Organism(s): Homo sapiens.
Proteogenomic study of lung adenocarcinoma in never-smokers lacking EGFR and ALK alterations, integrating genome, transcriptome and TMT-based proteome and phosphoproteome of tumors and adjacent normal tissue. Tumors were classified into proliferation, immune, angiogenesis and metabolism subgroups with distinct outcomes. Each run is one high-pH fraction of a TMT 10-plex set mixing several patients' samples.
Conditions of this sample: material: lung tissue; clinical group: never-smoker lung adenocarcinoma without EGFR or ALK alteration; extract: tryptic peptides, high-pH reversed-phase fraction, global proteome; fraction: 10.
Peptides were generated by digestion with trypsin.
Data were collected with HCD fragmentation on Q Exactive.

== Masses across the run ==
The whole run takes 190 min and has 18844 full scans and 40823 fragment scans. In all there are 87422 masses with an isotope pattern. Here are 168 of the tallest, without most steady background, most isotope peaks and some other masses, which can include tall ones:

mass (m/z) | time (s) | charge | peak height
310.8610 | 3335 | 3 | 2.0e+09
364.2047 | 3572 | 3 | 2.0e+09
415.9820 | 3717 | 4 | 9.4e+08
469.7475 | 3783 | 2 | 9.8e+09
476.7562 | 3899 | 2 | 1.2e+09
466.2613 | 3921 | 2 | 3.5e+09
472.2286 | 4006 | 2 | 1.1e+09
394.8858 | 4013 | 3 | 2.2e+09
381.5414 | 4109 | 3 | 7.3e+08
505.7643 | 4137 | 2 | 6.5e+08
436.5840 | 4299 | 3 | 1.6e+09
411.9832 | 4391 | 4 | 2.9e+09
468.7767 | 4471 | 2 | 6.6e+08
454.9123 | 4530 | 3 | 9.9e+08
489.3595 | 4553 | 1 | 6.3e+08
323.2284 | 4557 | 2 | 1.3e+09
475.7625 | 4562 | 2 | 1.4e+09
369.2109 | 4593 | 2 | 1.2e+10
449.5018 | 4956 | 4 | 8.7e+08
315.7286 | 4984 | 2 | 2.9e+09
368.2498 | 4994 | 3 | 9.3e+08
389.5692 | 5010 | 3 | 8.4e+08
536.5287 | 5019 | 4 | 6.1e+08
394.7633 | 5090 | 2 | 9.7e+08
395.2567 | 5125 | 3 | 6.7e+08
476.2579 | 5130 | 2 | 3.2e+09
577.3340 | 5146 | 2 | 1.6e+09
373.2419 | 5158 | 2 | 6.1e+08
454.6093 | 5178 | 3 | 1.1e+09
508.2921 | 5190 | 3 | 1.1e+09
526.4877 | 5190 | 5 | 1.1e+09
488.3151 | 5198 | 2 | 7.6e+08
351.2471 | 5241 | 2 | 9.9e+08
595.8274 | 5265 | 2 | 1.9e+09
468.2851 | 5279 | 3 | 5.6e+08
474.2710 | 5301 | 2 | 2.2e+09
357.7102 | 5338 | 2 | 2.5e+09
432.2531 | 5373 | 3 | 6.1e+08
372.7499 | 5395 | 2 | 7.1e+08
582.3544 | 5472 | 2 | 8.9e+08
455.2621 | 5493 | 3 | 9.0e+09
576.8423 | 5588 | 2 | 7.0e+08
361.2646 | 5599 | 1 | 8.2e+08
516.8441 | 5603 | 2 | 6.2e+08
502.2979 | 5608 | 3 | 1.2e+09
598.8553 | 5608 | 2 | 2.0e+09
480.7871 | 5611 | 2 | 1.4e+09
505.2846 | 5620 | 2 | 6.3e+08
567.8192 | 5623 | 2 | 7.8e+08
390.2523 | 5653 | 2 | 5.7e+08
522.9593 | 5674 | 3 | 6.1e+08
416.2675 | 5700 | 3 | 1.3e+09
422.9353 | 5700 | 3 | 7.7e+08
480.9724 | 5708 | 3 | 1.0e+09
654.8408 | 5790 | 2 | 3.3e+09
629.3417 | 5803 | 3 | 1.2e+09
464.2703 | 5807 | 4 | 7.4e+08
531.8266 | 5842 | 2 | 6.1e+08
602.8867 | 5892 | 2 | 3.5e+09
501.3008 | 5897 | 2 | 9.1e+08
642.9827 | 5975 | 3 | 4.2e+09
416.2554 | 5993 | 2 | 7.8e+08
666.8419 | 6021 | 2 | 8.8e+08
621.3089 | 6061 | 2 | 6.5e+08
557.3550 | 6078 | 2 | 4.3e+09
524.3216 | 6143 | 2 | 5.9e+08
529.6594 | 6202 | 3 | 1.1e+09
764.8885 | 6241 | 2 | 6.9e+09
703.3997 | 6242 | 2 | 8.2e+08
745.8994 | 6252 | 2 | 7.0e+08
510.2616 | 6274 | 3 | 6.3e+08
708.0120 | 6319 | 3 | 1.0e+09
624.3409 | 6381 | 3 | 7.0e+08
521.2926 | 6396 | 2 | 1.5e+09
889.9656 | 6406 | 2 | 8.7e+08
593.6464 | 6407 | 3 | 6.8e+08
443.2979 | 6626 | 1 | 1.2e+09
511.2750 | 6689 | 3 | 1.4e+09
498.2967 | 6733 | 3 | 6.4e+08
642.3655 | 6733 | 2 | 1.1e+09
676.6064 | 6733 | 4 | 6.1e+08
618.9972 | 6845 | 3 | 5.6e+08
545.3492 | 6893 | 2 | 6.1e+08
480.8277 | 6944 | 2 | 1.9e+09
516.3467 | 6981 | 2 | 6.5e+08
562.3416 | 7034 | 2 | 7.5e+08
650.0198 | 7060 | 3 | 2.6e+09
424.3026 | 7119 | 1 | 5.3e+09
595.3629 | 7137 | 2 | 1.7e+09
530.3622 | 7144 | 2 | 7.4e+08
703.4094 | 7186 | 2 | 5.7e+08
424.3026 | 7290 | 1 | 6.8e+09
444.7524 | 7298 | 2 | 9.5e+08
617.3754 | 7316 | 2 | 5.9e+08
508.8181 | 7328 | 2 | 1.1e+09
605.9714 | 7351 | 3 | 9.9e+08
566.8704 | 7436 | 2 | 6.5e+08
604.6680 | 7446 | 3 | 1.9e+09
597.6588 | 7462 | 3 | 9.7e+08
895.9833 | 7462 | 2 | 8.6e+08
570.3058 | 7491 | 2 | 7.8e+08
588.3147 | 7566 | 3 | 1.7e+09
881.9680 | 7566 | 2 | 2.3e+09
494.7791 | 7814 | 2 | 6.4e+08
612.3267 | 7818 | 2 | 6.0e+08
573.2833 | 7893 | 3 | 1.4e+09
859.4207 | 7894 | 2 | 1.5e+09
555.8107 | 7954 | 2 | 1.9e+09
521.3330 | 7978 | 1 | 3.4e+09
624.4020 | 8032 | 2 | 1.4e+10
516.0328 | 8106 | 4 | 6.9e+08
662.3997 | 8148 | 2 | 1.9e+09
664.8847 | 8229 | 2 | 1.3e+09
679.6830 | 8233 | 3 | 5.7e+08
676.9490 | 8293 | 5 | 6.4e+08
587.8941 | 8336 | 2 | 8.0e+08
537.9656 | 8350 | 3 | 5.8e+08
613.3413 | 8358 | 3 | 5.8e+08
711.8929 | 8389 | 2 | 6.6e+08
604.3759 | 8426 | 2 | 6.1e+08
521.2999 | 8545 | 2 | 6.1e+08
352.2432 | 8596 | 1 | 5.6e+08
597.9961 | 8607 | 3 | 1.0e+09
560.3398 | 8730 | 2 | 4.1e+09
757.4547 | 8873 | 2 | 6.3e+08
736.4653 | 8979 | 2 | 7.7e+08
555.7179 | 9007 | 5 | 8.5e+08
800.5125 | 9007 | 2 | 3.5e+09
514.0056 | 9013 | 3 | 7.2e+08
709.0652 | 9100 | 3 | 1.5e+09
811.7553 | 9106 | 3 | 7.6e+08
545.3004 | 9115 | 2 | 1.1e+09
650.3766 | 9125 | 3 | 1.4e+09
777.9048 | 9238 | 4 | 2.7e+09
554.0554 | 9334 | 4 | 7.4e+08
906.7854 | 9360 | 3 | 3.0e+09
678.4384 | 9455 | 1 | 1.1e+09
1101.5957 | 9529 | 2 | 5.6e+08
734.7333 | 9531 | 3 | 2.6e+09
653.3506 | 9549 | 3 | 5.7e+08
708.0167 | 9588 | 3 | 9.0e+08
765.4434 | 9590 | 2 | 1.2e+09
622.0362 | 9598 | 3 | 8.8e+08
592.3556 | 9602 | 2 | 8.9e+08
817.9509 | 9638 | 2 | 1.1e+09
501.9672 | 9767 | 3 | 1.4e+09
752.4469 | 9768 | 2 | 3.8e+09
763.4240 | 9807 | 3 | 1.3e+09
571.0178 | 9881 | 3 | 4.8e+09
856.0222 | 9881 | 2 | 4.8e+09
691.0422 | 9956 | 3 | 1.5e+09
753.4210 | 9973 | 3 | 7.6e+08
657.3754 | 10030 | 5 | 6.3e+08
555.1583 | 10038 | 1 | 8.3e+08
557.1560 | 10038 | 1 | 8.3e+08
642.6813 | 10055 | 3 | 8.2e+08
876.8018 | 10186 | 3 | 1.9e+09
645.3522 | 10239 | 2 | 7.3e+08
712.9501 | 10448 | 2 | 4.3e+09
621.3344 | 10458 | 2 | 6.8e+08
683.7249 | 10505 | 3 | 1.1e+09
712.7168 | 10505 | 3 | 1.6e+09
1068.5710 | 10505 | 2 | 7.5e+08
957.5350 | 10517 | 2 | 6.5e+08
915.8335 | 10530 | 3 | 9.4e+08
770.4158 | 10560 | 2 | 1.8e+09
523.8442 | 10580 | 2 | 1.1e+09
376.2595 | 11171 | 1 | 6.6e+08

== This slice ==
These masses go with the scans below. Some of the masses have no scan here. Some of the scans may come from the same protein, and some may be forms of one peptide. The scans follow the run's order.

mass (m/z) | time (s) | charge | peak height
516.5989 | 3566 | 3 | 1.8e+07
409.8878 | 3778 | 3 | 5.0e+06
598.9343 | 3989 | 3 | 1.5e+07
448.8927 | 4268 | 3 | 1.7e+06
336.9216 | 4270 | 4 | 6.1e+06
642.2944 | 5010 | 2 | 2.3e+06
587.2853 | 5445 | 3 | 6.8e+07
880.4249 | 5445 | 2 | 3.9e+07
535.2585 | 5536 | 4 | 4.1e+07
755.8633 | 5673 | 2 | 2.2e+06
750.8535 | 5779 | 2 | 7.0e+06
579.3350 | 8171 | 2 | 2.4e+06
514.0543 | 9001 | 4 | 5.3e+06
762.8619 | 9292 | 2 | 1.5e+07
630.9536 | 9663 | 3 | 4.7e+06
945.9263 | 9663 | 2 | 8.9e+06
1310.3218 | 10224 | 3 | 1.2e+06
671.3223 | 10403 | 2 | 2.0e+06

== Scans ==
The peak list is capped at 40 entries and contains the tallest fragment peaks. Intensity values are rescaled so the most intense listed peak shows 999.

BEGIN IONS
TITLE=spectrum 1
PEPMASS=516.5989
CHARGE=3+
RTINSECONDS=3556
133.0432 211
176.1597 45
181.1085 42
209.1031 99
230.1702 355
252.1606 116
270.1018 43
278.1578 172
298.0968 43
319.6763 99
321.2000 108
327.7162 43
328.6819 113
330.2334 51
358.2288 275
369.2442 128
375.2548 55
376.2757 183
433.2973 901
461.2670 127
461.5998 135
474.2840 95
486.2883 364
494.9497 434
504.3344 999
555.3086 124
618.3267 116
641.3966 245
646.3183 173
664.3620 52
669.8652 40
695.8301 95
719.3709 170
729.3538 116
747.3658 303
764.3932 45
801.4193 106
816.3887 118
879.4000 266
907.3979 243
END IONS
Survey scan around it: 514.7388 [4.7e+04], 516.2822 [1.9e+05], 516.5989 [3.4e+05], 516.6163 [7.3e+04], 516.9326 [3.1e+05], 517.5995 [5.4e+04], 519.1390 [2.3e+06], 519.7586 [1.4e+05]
Best candidate: [TMT6plex]-QQC[Carbamidomethyl]TC[Carbamidomethyl]HAGK[TMT6plex] (firm)
From: IgGFc-binding protein (FCGBP, Q9Y6R7)
Peak identities: 376.2757 is y1 +K[TMT6plex], 433.2973 is y2 +G, 504.3344 is y3 +A, 641.3966 is y4 +H, 321.2000 is y4++, 801.4193 is y5 +C[Carbamidomethyl], 358.2288 is b1 +[TMT6plex]-Q, 486.2883 is b2 +Q, 646.3183 is b3 +C[Carbamidomethyl], 747.3658 is b4 +T, 907.3979 is b5 +C[Carbamidomethyl], 729.3538 is b4-H2O, 330.2334 is a1, 618.3267 is a3, 719.3709 is a4, 879.4000 is a5, 181.1085 is internal HA-CO, 209.1031 is internal HA, 270.1018 is internal C[Carbamidomethyl]H-CO, 298.0968 is internal C[Carbamidomethyl]H, 133.0432 is immonium C(cam), 230.1702 is tag ion

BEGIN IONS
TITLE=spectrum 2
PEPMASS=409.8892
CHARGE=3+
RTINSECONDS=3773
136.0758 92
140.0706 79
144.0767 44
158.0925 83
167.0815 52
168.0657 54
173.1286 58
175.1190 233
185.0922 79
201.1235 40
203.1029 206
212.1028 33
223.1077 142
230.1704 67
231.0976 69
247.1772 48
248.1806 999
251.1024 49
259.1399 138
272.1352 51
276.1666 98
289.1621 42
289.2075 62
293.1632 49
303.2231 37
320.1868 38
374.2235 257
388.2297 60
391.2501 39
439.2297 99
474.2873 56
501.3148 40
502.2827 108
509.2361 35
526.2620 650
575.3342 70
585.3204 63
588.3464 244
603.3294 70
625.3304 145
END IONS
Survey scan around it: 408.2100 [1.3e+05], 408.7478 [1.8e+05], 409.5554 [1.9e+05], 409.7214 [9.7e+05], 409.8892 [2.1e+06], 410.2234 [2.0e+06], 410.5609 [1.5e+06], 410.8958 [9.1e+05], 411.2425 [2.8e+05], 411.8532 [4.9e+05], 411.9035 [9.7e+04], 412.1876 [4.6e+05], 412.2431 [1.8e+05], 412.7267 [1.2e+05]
Best candidate: [TMT6plex]-GSQTVSYTR (firm)
From: IgGFc-binding protein (FCGBP, Q9Y6R7)
Peak identities: 175.1190 is y1 +R, 276.1666 is y2 +T, 439.2297 is y3 +Y, 526.2620 is y4 +S, 625.3304 is y5 +V, 374.2235 is b2 +[TMT6plex]-GS, 502.2827 is b3 +Q, 603.3294 is b4 +T, 158.0925 is y1-NH3, 259.1399 is y2-NH3, 509.2361 is y4-NH3, 585.3204 is b4-H2O, 474.2873 is a3, 575.3342 is a4, 173.1286 is internal TV-CO, 201.1235 is internal TV, 223.1077 is internal SY-CO, 251.1024 is internal SY, 136.0758 is immonium Y, 230.1704 is tag ion

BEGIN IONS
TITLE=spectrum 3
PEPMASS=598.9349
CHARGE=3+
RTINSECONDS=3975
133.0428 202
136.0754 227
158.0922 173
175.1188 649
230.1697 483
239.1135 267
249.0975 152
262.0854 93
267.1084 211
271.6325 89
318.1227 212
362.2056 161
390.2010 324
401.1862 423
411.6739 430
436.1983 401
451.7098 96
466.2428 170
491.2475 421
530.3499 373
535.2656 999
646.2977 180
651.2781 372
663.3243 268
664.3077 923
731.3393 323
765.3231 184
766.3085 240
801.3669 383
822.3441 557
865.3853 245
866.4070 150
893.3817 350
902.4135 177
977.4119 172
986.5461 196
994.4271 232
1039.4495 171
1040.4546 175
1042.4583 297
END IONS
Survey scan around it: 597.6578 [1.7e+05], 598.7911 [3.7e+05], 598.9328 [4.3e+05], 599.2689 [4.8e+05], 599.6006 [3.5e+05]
Best candidate: [TMT6plex]-C[Carbamidomethyl]TC[Carbamidomethyl]NGATHQ[Deamidated]VTC[Carbamidomethyl]R (good)
From: IgGFc-binding protein (FCGBP, Q9Y6R7)
Peak identities: 175.1188 is y1 +R, 436.1983 is y3 +TC[Carbamidomethyl], 535.2656 is y4 +V, 664.3077 is y5 +Q[Deamidated], 801.3669 is y6 +H, 401.1862 is y6++, 902.4135 is y7 +T, 451.7098 is y7++, 390.2010 is b1 +[TMT6plex]-C[Carbamidomethyl], 491.2475 is b2 +T, 651.2781 is b3 +C[Carbamidomethyl], 765.3231 is b4 +N, 822.3441 is b5 +G, 893.3817 is b6 +A, 994.4271 is b7 +T, 158.0922 is y1-NH3, 318.1227 is y2-NH3, 646.2977 is y5-H2O, 362.2056 is a1, 865.3853 is a6, 239.1135 is internal TH, 262.0854 is internal TC[Carbamidomethyl], 267.1084 is internal HQ[Deamidated], 133.0428 is immonium C(cam), 230.1697 is tag ion

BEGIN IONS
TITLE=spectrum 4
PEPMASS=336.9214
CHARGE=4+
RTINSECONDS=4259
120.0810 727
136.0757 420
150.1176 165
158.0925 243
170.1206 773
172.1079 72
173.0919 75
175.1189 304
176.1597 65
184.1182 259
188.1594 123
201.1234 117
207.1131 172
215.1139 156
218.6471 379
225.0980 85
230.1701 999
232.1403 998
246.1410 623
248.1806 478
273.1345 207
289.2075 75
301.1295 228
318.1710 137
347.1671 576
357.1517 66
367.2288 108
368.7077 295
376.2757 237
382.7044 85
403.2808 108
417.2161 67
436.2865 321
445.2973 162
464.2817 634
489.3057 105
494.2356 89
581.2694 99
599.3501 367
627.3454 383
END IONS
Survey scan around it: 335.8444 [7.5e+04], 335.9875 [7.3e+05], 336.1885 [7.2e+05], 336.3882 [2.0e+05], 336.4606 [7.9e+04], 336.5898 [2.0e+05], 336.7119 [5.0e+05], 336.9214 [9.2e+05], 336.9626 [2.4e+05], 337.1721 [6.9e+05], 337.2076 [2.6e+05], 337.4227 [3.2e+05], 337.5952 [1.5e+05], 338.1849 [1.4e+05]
Best candidate: [TMT6plex]-PHYHSFDGR (firm)
From: IgGFc-binding protein (FCGBP, Q9Y6R7)
Peak identities: 175.1189 is y1 +R, 232.1403 is y2 +G, 347.1671 is y3 +D, 494.2356 is y4 +F, 581.2694 is y5 +S, 464.2817 is b2 +[TMT6plex]-PH, 627.3454 is b3 +Y, 382.7044 is b4++ +H, 158.0925 is y1-NH3, 215.1139 is y2-NH3, 417.2161 is b5-H2O++, 436.2865 is a2, 599.3501 is a3, 225.0980 is internal HS, 273.1345 is internal HY-CO, 301.1295 is internal HY, 120.0810 is immonium F, 136.0757 is immonium Y, 230.1701 is tag ion

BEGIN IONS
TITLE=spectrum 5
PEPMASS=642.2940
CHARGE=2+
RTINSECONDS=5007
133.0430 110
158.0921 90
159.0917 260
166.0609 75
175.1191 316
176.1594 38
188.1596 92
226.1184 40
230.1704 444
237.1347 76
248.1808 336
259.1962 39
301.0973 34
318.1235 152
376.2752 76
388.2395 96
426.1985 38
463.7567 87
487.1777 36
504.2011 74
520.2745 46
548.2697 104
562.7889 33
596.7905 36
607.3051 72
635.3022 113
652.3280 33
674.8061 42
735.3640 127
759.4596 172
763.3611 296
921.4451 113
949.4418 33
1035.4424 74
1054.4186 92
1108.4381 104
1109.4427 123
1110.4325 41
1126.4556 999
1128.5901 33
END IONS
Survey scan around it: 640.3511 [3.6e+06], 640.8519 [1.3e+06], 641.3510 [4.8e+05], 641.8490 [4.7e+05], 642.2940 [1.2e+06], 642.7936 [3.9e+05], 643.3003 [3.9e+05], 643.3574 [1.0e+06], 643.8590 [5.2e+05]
Best candidate: [TMT6plex]-GTC[Carbamidomethyl]SQWC[Carbamidomethyl]R (firm)
From: IgGFc-binding protein (FCGBP, Q9Y6R7)
Peak identities: 175.1191 is y1 +R, 388.2395 is b2 +[TMT6plex]-GT, 548.2697 is b3 +C[Carbamidomethyl], 635.3022 is b4 +S, 763.3611 is b5 +Q, 949.4418 is b6 +W, 158.0921 is y1-NH3, 318.1235 is y2-NH3, 504.2011 is y3-NH3, 259.1962 is a1, 520.2745 is a3, 607.3051 is a4, 735.3640 is a5, 921.4451 is a6, 133.0430 is immonium C(cam), 159.0917 is immonium W, 230.1704 is tag ion

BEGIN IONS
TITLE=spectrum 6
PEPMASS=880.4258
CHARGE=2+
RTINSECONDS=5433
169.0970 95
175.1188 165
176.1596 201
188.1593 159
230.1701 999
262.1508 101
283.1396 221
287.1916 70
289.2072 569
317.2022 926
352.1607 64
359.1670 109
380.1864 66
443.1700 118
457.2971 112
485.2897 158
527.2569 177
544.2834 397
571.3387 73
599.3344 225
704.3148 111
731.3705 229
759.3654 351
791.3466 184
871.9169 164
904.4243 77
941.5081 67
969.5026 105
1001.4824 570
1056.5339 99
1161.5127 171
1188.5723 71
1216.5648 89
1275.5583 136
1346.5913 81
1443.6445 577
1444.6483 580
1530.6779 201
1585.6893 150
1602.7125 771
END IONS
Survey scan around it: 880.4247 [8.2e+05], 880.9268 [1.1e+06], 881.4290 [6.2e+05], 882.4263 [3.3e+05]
Best candidate: [TMT6plex]-SPANC[Carbamidomethyl]PLSC[Carbamidomethyl]PANSR (firm)
From: IgGFc-binding protein (FCGBP, Q9Y6R7)
Peak identities: 175.1188 is y1 +R, 262.1508 is y2 +S, 544.2834 is y5 +PAN, 704.3148 is y6 +C[Carbamidomethyl], 791.3466 is y7 +S, 904.4243 is y8 +L, 1001.4824 is y9 +P, 1161.5127 is y10 +C[Carbamidomethyl], 1275.5583 is y11 +N, 1346.5913 is y12 +A, 1443.6445 is y13 +P, 317.2022 is b1 +[TMT6plex]-S, 485.2897 is b3 +PA, 599.3344 is b4 +N, 759.3654 is b5 +C[Carbamidomethyl], 969.5026 is b7 +PL, 1056.5339 is b8 +S, 1216.5648 is b9 +C[Carbamidomethyl], 359.1670 is y3-NH3, 527.2569 is y5-NH3, 289.2072 is a1, 457.2971 is a3, 571.3387 is a4, 731.3705 is a5, 941.5081 is a7, 1188.5723 is a9, 871.9169 is p-NH3++, 169.0970 is internal PA, 283.1396 is internal PAN, 443.1700 is internal PANC[Carbamidomethyl], 230.1701 is tag ion, 1444.6483 is y13 13C

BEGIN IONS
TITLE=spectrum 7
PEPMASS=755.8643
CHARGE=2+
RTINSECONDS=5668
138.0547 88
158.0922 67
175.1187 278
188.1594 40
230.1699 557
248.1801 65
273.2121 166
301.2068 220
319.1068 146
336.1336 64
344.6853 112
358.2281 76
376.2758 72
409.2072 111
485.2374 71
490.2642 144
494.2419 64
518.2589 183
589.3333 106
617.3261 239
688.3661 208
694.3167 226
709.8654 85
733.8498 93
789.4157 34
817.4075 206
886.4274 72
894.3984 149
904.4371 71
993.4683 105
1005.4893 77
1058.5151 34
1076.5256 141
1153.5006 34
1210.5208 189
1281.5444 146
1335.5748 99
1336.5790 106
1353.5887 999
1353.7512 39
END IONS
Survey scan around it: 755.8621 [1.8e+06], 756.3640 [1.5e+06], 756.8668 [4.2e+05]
Best candidate: [TMT6plex]-AGC[Carbamidomethyl]VAESTAVC[Carbamidomethyl]R[Deamidated] (fair)
From: IgGFc-binding protein (FCGBP, Q9Y6R7), if the peptide is right
Peak identities: 336.1336 is y2 +C[Carbamidomethyl]R[Deamidated], 694.3167 is y6, 894.3984 is y8 +AE, 993.4683 is y9 +V, 1153.5006 is y10 +C[Carbamidomethyl], 1210.5208 is y11 +G, 301.2068 is b1 +[TMT6plex]-A, 358.2281 is b2 +G, 518.2589 is b3 +C[Carbamidomethyl], 617.3261 is b4 +V, 688.3661 is b5 +A, 817.4075 is b6 +E, 904.4371 is b7 +S, 1005.4893 is b8 +T, 1076.5256 is b9 +A, 158.0922 is y1-H2O, 319.1068 is y2-NH3, 886.4274 is b7-H2O, 1058.5151 is b9-H2O, 273.2121 is a1, 490.2642 is a3, 589.3333 is a4, 789.4157 is a6, 230.1699 is tag ion

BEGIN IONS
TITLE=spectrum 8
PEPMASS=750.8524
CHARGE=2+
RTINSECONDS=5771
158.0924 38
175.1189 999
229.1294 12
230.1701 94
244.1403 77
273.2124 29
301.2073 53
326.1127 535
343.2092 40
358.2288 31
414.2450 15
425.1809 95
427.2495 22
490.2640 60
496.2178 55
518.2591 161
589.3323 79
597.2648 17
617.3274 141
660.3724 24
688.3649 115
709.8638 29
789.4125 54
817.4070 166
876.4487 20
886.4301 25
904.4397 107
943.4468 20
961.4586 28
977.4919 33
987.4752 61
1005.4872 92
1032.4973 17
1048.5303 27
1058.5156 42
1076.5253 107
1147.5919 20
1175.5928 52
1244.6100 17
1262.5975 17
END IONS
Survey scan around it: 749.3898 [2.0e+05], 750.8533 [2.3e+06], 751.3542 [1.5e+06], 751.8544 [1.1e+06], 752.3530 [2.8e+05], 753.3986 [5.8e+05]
Best candidate: [TMT6plex]-AGC[Carbamidomethyl]VAESTAVC[Trioxidation]R (good)
From: IgGFc-binding protein (FCGBP, Q9Y6R7)
Peak identities: 175.1189 is y1 +R, 326.1127 is y2 +C[Trioxidation], 425.1809 is y3 +V, 496.2178 is y4 +A, 597.2648 is y5 +T, 301.2073 is b1 +[TMT6plex]-A, 358.2288 is b2 +G, 518.2591 is b3 +C[Carbamidomethyl], 617.3274 is b4 +V, 688.3649 is b5 +A, 817.4070 is b6 +E, 904.4397 is b7 +S, 1005.4872 is b8 +T, 1076.5253 is b9 +A, 1175.5928 is b10 +V, 158.0924 is y1-NH3, 886.4301 is b7-H2O, 987.4752 is b8-H2O, 1058.5156 is b9-H2O, 273.2124 is a1, 490.2640 is a3, 589.3323 is a4, 660.3724 is a5, 789.4125 is a6, 876.4487 is a7, 977.4919 is a8, 1048.5303 is a9, 1147.5919 is a10, 230.1701 is tag ion

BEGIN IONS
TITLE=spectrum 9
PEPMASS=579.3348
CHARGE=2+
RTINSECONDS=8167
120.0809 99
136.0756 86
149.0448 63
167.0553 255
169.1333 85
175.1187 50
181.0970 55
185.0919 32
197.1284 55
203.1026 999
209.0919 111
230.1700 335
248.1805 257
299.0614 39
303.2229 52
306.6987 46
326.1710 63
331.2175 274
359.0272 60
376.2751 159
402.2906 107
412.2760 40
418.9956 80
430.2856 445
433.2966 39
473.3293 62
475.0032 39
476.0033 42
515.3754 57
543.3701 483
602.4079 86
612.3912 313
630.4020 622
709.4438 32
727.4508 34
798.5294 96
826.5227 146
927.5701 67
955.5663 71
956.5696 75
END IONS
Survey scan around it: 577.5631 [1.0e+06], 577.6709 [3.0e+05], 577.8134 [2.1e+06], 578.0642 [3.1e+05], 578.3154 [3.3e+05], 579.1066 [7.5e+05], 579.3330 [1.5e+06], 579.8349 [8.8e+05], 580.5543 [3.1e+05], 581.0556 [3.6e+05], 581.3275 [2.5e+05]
Best candidate: [TMT6plex]-TVLSPVEPS (firm)
From: IgGFc-binding protein (FCGBP, Q9Y6R7)
Peak identities: 203.1026 is y2 +PS, 331.2175 is b1 +[TMT6plex]-T, 430.2856 is b2 +V, 543.3701 is b3 +L, 630.4020 is b4 +S, 727.4508 is b5 +P, 826.5227 is b6 +V, 955.5663 is b7 +E, 185.0919 is y2-H2O, 412.2760 is b2-H2O, 612.3912 is b4-H2O, 709.4438 is b5-H2O, 303.2229 is a1, 402.2906 is a2, 515.3754 is a3, 602.4079 is a4, 798.5294 is a6, 927.5701 is a7, 169.1333 is internal PV-CO, 197.1284 is internal PV, 326.1710 is internal PVE, 230.1700 is tag ion, 956.5696 is b7 13C

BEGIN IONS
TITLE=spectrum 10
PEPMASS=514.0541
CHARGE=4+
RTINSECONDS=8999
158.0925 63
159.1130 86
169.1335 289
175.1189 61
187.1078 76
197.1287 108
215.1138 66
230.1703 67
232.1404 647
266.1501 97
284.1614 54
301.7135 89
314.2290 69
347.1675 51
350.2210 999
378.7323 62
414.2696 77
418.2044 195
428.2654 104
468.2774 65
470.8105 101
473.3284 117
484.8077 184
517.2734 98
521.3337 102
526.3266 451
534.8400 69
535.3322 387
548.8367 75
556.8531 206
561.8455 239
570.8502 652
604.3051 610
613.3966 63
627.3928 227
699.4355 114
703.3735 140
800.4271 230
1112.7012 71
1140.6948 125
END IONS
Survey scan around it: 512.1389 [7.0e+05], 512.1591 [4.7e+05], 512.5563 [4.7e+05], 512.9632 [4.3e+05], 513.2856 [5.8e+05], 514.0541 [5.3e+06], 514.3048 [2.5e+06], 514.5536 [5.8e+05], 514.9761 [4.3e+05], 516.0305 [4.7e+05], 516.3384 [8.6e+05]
Best candidate: [TMT6plex]-VRVN[Deamidated]GVLTALPVSVADGR (good)
From: IgGFc-binding protein (FCGBP, Q9Y6R7)
Peak identities: 175.1189 is y1 +R, 232.1404 is y2 +G, 347.1675 is y3 +D, 418.2044 is y4 +A, 517.2734 is y5 +V, 604.3051 is y6 +S, 703.3735 is y7 +V, 800.4271 is y8 +P, 699.4355 is b4, 350.2210 is b4++, 378.7323 is b5++ +G, 428.2654 is b6++ +V, 484.8077 is b7++ +L, 535.3322 is b8++ +T, 1140.6948 is b9 +A, 570.8502 is b9++, 627.3928 is b10++ +L, 158.0925 is y1-NH3, 215.1138 is y2-NH3, 526.3266 is b8-H2O++, 561.8455 is b9-H2O++, 1112.7012 is a9, 159.1130 is internal VS-CO, 169.1335 is internal PV-CO, 187.1078 is internal VS, 197.1287 is internal PV, 266.1501 is internal PVS-H2O, 284.1614 is internal PVS, 230.1703 is tag ion

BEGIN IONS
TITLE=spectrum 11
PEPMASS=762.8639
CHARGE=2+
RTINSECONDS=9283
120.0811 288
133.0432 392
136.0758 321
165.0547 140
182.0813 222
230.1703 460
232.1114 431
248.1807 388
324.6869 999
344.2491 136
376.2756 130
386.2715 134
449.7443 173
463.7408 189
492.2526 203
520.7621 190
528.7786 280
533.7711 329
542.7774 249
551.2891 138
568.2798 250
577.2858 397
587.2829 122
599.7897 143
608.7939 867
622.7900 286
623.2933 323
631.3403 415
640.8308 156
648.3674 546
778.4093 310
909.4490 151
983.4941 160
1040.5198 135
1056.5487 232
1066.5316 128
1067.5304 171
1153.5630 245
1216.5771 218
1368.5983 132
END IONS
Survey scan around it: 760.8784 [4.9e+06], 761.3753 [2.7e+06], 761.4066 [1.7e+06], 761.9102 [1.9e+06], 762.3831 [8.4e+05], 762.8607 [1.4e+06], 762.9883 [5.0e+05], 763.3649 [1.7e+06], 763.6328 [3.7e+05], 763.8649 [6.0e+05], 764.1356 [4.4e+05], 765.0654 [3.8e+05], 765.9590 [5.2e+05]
Best candidate: [TMT6plex]-RFDFMGTC[Carbamidomethyl]VY (firm)
From: IgGFc-binding protein (FCGBP, Q9Y6R7)
Peak identities: 182.0813 is y1 +Y, 386.2715 is b1 +[TMT6plex]-R, 648.3674 is b3 +FD, 463.7408 is b5++ +FM, 983.4941 is b6 +G, 492.2526 is b6++, 542.7774 is b7++ +T, 622.7900 is b8++ +C[Carbamidomethyl], 631.3403 is b3-NH3, 778.4093 is b4-NH3, 909.4490 is b5-NH3, 1066.5316 is b7-H2O, 533.7711 is b7-H2O++, 120.0811 is immonium F, 133.0432 is immonium C(cam), 136.0758 is immonium Y, 230.1703 is tag ion, 623.2933 is b8++ 13C, 1067.5304 is b7-H2O 13C

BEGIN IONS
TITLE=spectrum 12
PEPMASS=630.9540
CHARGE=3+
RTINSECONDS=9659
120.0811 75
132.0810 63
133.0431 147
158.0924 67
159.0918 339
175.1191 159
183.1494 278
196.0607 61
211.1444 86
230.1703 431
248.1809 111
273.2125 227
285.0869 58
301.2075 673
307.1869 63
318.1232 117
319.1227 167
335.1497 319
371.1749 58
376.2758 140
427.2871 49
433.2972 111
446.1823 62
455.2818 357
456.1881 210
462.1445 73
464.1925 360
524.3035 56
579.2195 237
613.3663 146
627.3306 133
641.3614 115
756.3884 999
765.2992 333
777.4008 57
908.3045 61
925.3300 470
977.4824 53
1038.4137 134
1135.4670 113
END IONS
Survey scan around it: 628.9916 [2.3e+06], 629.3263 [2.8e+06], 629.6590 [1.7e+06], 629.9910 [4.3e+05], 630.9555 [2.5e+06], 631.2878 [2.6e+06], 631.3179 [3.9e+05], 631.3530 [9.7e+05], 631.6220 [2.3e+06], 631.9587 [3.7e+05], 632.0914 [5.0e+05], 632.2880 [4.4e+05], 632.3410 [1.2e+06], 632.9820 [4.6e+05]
Best candidate: [TMT6plex]-APGWDPLC[Carbamidomethyl]WDEC[Carbamidomethyl]R (firm)
From: IgGFc-binding protein (FCGBP, Q9Y6R7)
Peak identities: 175.1191 is y1 +R, 335.1497 is y2 +C[Carbamidomethyl], 464.1925 is y3 +E, 579.2195 is y4 +D, 765.2992 is y5 +W, 925.3300 is y6 +C[Carbamidomethyl], 1038.4137 is y7 +L, 1135.4670 is y8 +P, 301.2075 is b1 +[TMT6plex]-A, 455.2818 is b3 +PG, 641.3614 is b4 +W, 756.3884 is b5 +D, 158.0924 is y1-NH3, 318.1232 is y2-NH3, 446.1823 is y3-H2O, 908.3045 is y6-NH3, 273.2125 is a1, 427.2871 is a3, 613.3663 is a4, 183.1494 is internal PL-CO, 211.1444 is internal PL, 371.1749 is internal PLC[Carbamidomethyl], 456.1881 is internal PGWD, 462.1445 is internal C[Carbamidomethyl]WD, 133.0431 is immonium C(cam), 159.0918 is immonium W, 230.1703 is tag ion

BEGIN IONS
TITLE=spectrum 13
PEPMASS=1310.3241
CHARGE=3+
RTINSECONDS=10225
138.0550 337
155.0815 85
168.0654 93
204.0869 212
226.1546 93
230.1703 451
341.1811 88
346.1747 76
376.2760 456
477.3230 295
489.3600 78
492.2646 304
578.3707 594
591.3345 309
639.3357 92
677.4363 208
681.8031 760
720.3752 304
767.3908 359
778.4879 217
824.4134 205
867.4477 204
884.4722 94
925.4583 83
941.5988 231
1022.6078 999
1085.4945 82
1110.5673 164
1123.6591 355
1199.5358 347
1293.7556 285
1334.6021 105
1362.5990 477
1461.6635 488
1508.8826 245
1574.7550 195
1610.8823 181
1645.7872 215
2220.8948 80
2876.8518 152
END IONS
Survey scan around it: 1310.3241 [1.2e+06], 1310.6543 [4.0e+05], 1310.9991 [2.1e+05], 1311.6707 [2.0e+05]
Best candidate: [TMT6plex]-FDFQGTC[Carbamidomethyl]NYVLATTGC[Carbamidomethyl]PGVSTQ[Deamidated]GLTPFTVTTK[TMT6plex] picked at isotope +1 (good)
From: IgGFc-binding protein (FCGBP, Q9Y6R7)
Peak identities: 376.2760 is y1 +K[TMT6plex], 477.3230 is y2 +T, 578.3707 is y3 +T, 677.4363 is y4 +V, 778.4879 is y5 +T, 1022.6078 is y7 +PF, 1123.6591 is y8 +T, 1293.7556 is y10 +GL, 1610.8823 is y13 +STQ[Deamidated], 492.2646 is b2 +[TMT6plex]-FD, 639.3357 is b3 +F, 767.3908 is b4 +Q, 824.4134 is b5 +G, 925.4583 is b6 +T, 1085.4945 is b7 +C[Carbamidomethyl], 1199.5358 is b8 +N, 1362.5990 is b9 +Y, 1461.6635 is b10 +V, 1574.7550 is b11 +L, 1645.7872 is b12 +A, 1334.6021 is a9, 155.0815 is internal PG, 341.1811 is internal PGVS, 346.1747 is internal TPF, 230.1703 is tag ion

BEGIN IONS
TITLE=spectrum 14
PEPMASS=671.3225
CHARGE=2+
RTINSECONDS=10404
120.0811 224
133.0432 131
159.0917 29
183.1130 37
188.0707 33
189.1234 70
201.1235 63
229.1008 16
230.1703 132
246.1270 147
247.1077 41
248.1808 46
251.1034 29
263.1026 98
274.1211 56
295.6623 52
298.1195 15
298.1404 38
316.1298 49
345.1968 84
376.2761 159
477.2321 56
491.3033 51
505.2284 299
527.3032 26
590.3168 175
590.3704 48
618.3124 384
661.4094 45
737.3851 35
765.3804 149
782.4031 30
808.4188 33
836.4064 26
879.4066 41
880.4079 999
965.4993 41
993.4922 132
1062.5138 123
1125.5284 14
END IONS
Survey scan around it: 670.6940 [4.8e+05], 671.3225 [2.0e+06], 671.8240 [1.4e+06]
Best candidate: [TMT6plex]-DC[Carbamidomethyl]IFDLC[Carbamidomethyl]LG (firm)
From: IgGFc-binding protein (FCGBP, Q9Y6R7)
Peak identities: 189.1234 is y2 +LG, 345.1968 is b1 +[TMT6plex]-D, 505.2284 is b2 +C[Carbamidomethyl], 618.3124 is b3 +I, 765.3804 is b4 +F, 880.4079 is b5 +D, 993.4922 is b6 +L, 477.2321 is a2, 590.3168 is a3, 737.3851 is a4, 965.4993 is a6, 246.1270 is internal C[Carbamidomethyl]I-CO, 263.1026 is internal FD, 274.1211 is internal C[Carbamidomethyl]I, 120.0811 is immonium F, 133.0432 is immonium C(cam), 230.1703 is tag ion

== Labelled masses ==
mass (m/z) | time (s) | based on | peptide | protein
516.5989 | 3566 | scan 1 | [TMT6plex]-QQC[Carbamidomethyl]TC[Carbamidomethyl]HAGK[TMT6plex] | FCGBP
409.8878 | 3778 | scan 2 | [TMT6plex]-GSQTVSYTR | FCGBP
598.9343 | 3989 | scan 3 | [TMT6plex]-C[Carbamidomethyl]TC[Carbamidomethyl]NGATHQ[Deamidated]VTC[Carbamidomethyl]R | FCGBP
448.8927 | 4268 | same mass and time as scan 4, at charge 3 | [TMT6plex]-PHYHSFDGR | FCGBP
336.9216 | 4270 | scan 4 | [TMT6plex]-PHYHSFDGR | FCGBP
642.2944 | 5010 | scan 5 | [TMT6plex]-GTC[Carbamidomethyl]SQWC[Carbamidomethyl]R | FCGBP
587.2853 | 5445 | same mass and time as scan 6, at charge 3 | [TMT6plex]-SPANC[Carbamidomethyl]PLSC[Carbamidomethyl]PANSR | FCGBP
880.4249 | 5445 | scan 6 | [TMT6plex]-SPANC[Carbamidomethyl]PLSC[Carbamidomethyl]PANSR | FCGBP
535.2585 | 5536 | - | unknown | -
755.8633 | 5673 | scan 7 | [TMT6plex]-AGC[Carbamidomethyl]VAESTAVC[Carbamidomethyl]R[Deamidated] (uncertain) | FCGBP, if the peptide is right
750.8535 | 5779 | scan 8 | [TMT6plex]-AGC[Carbamidomethyl]VAESTAVC[Trioxidation]R | FCGBP
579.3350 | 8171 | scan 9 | [TMT6plex]-TVLSPVEPS | FCGBP
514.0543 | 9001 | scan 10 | [TMT6plex]-VRVN[Deamidated]GVLTALPVSVADGR | FCGBP
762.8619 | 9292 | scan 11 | [TMT6plex]-RFDFMGTC[Carbamidomethyl]VY | FCGBP
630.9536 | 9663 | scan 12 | [TMT6plex]-APGWDPLC[Carbamidomethyl]WDEC[Carbamidomethyl]R | FCGBP
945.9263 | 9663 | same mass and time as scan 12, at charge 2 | [TMT6plex]-APGWDPLC[Carbamidomethyl]WDEC[Carbamidomethyl]R | FCGBP
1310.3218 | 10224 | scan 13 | [TMT6plex]-FDFQGTC[Carbamidomethyl]NYVLATTGC[Carbamidomethyl]PGVSTQ[Deamidated]GLTPFTVTTK[TMT6plex] picked at isotope +1 | FCGBP
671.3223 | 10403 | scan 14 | [TMT6plex]-DC[Carbamidomethyl]IFDLC[Carbamidomethyl]LG | FCGBP

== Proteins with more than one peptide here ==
- Scans 1, 2, 3, 4, 5, 6, 8, 9, 10, 11, 12, 13 and 14: 13 peptides of IgGFc-binding protein (FCGBP, Q9Y6R7). These scans cover residues 435-443, 462-473, 737-750, 824-836, 913-921, 1267-1276, 1486-1494, 1607-1615, 1679-1687, 1689-1720, 1754-1771, 1846-1858 and 2026-2033 of its 5405 residues. Scan 7 may belong here too.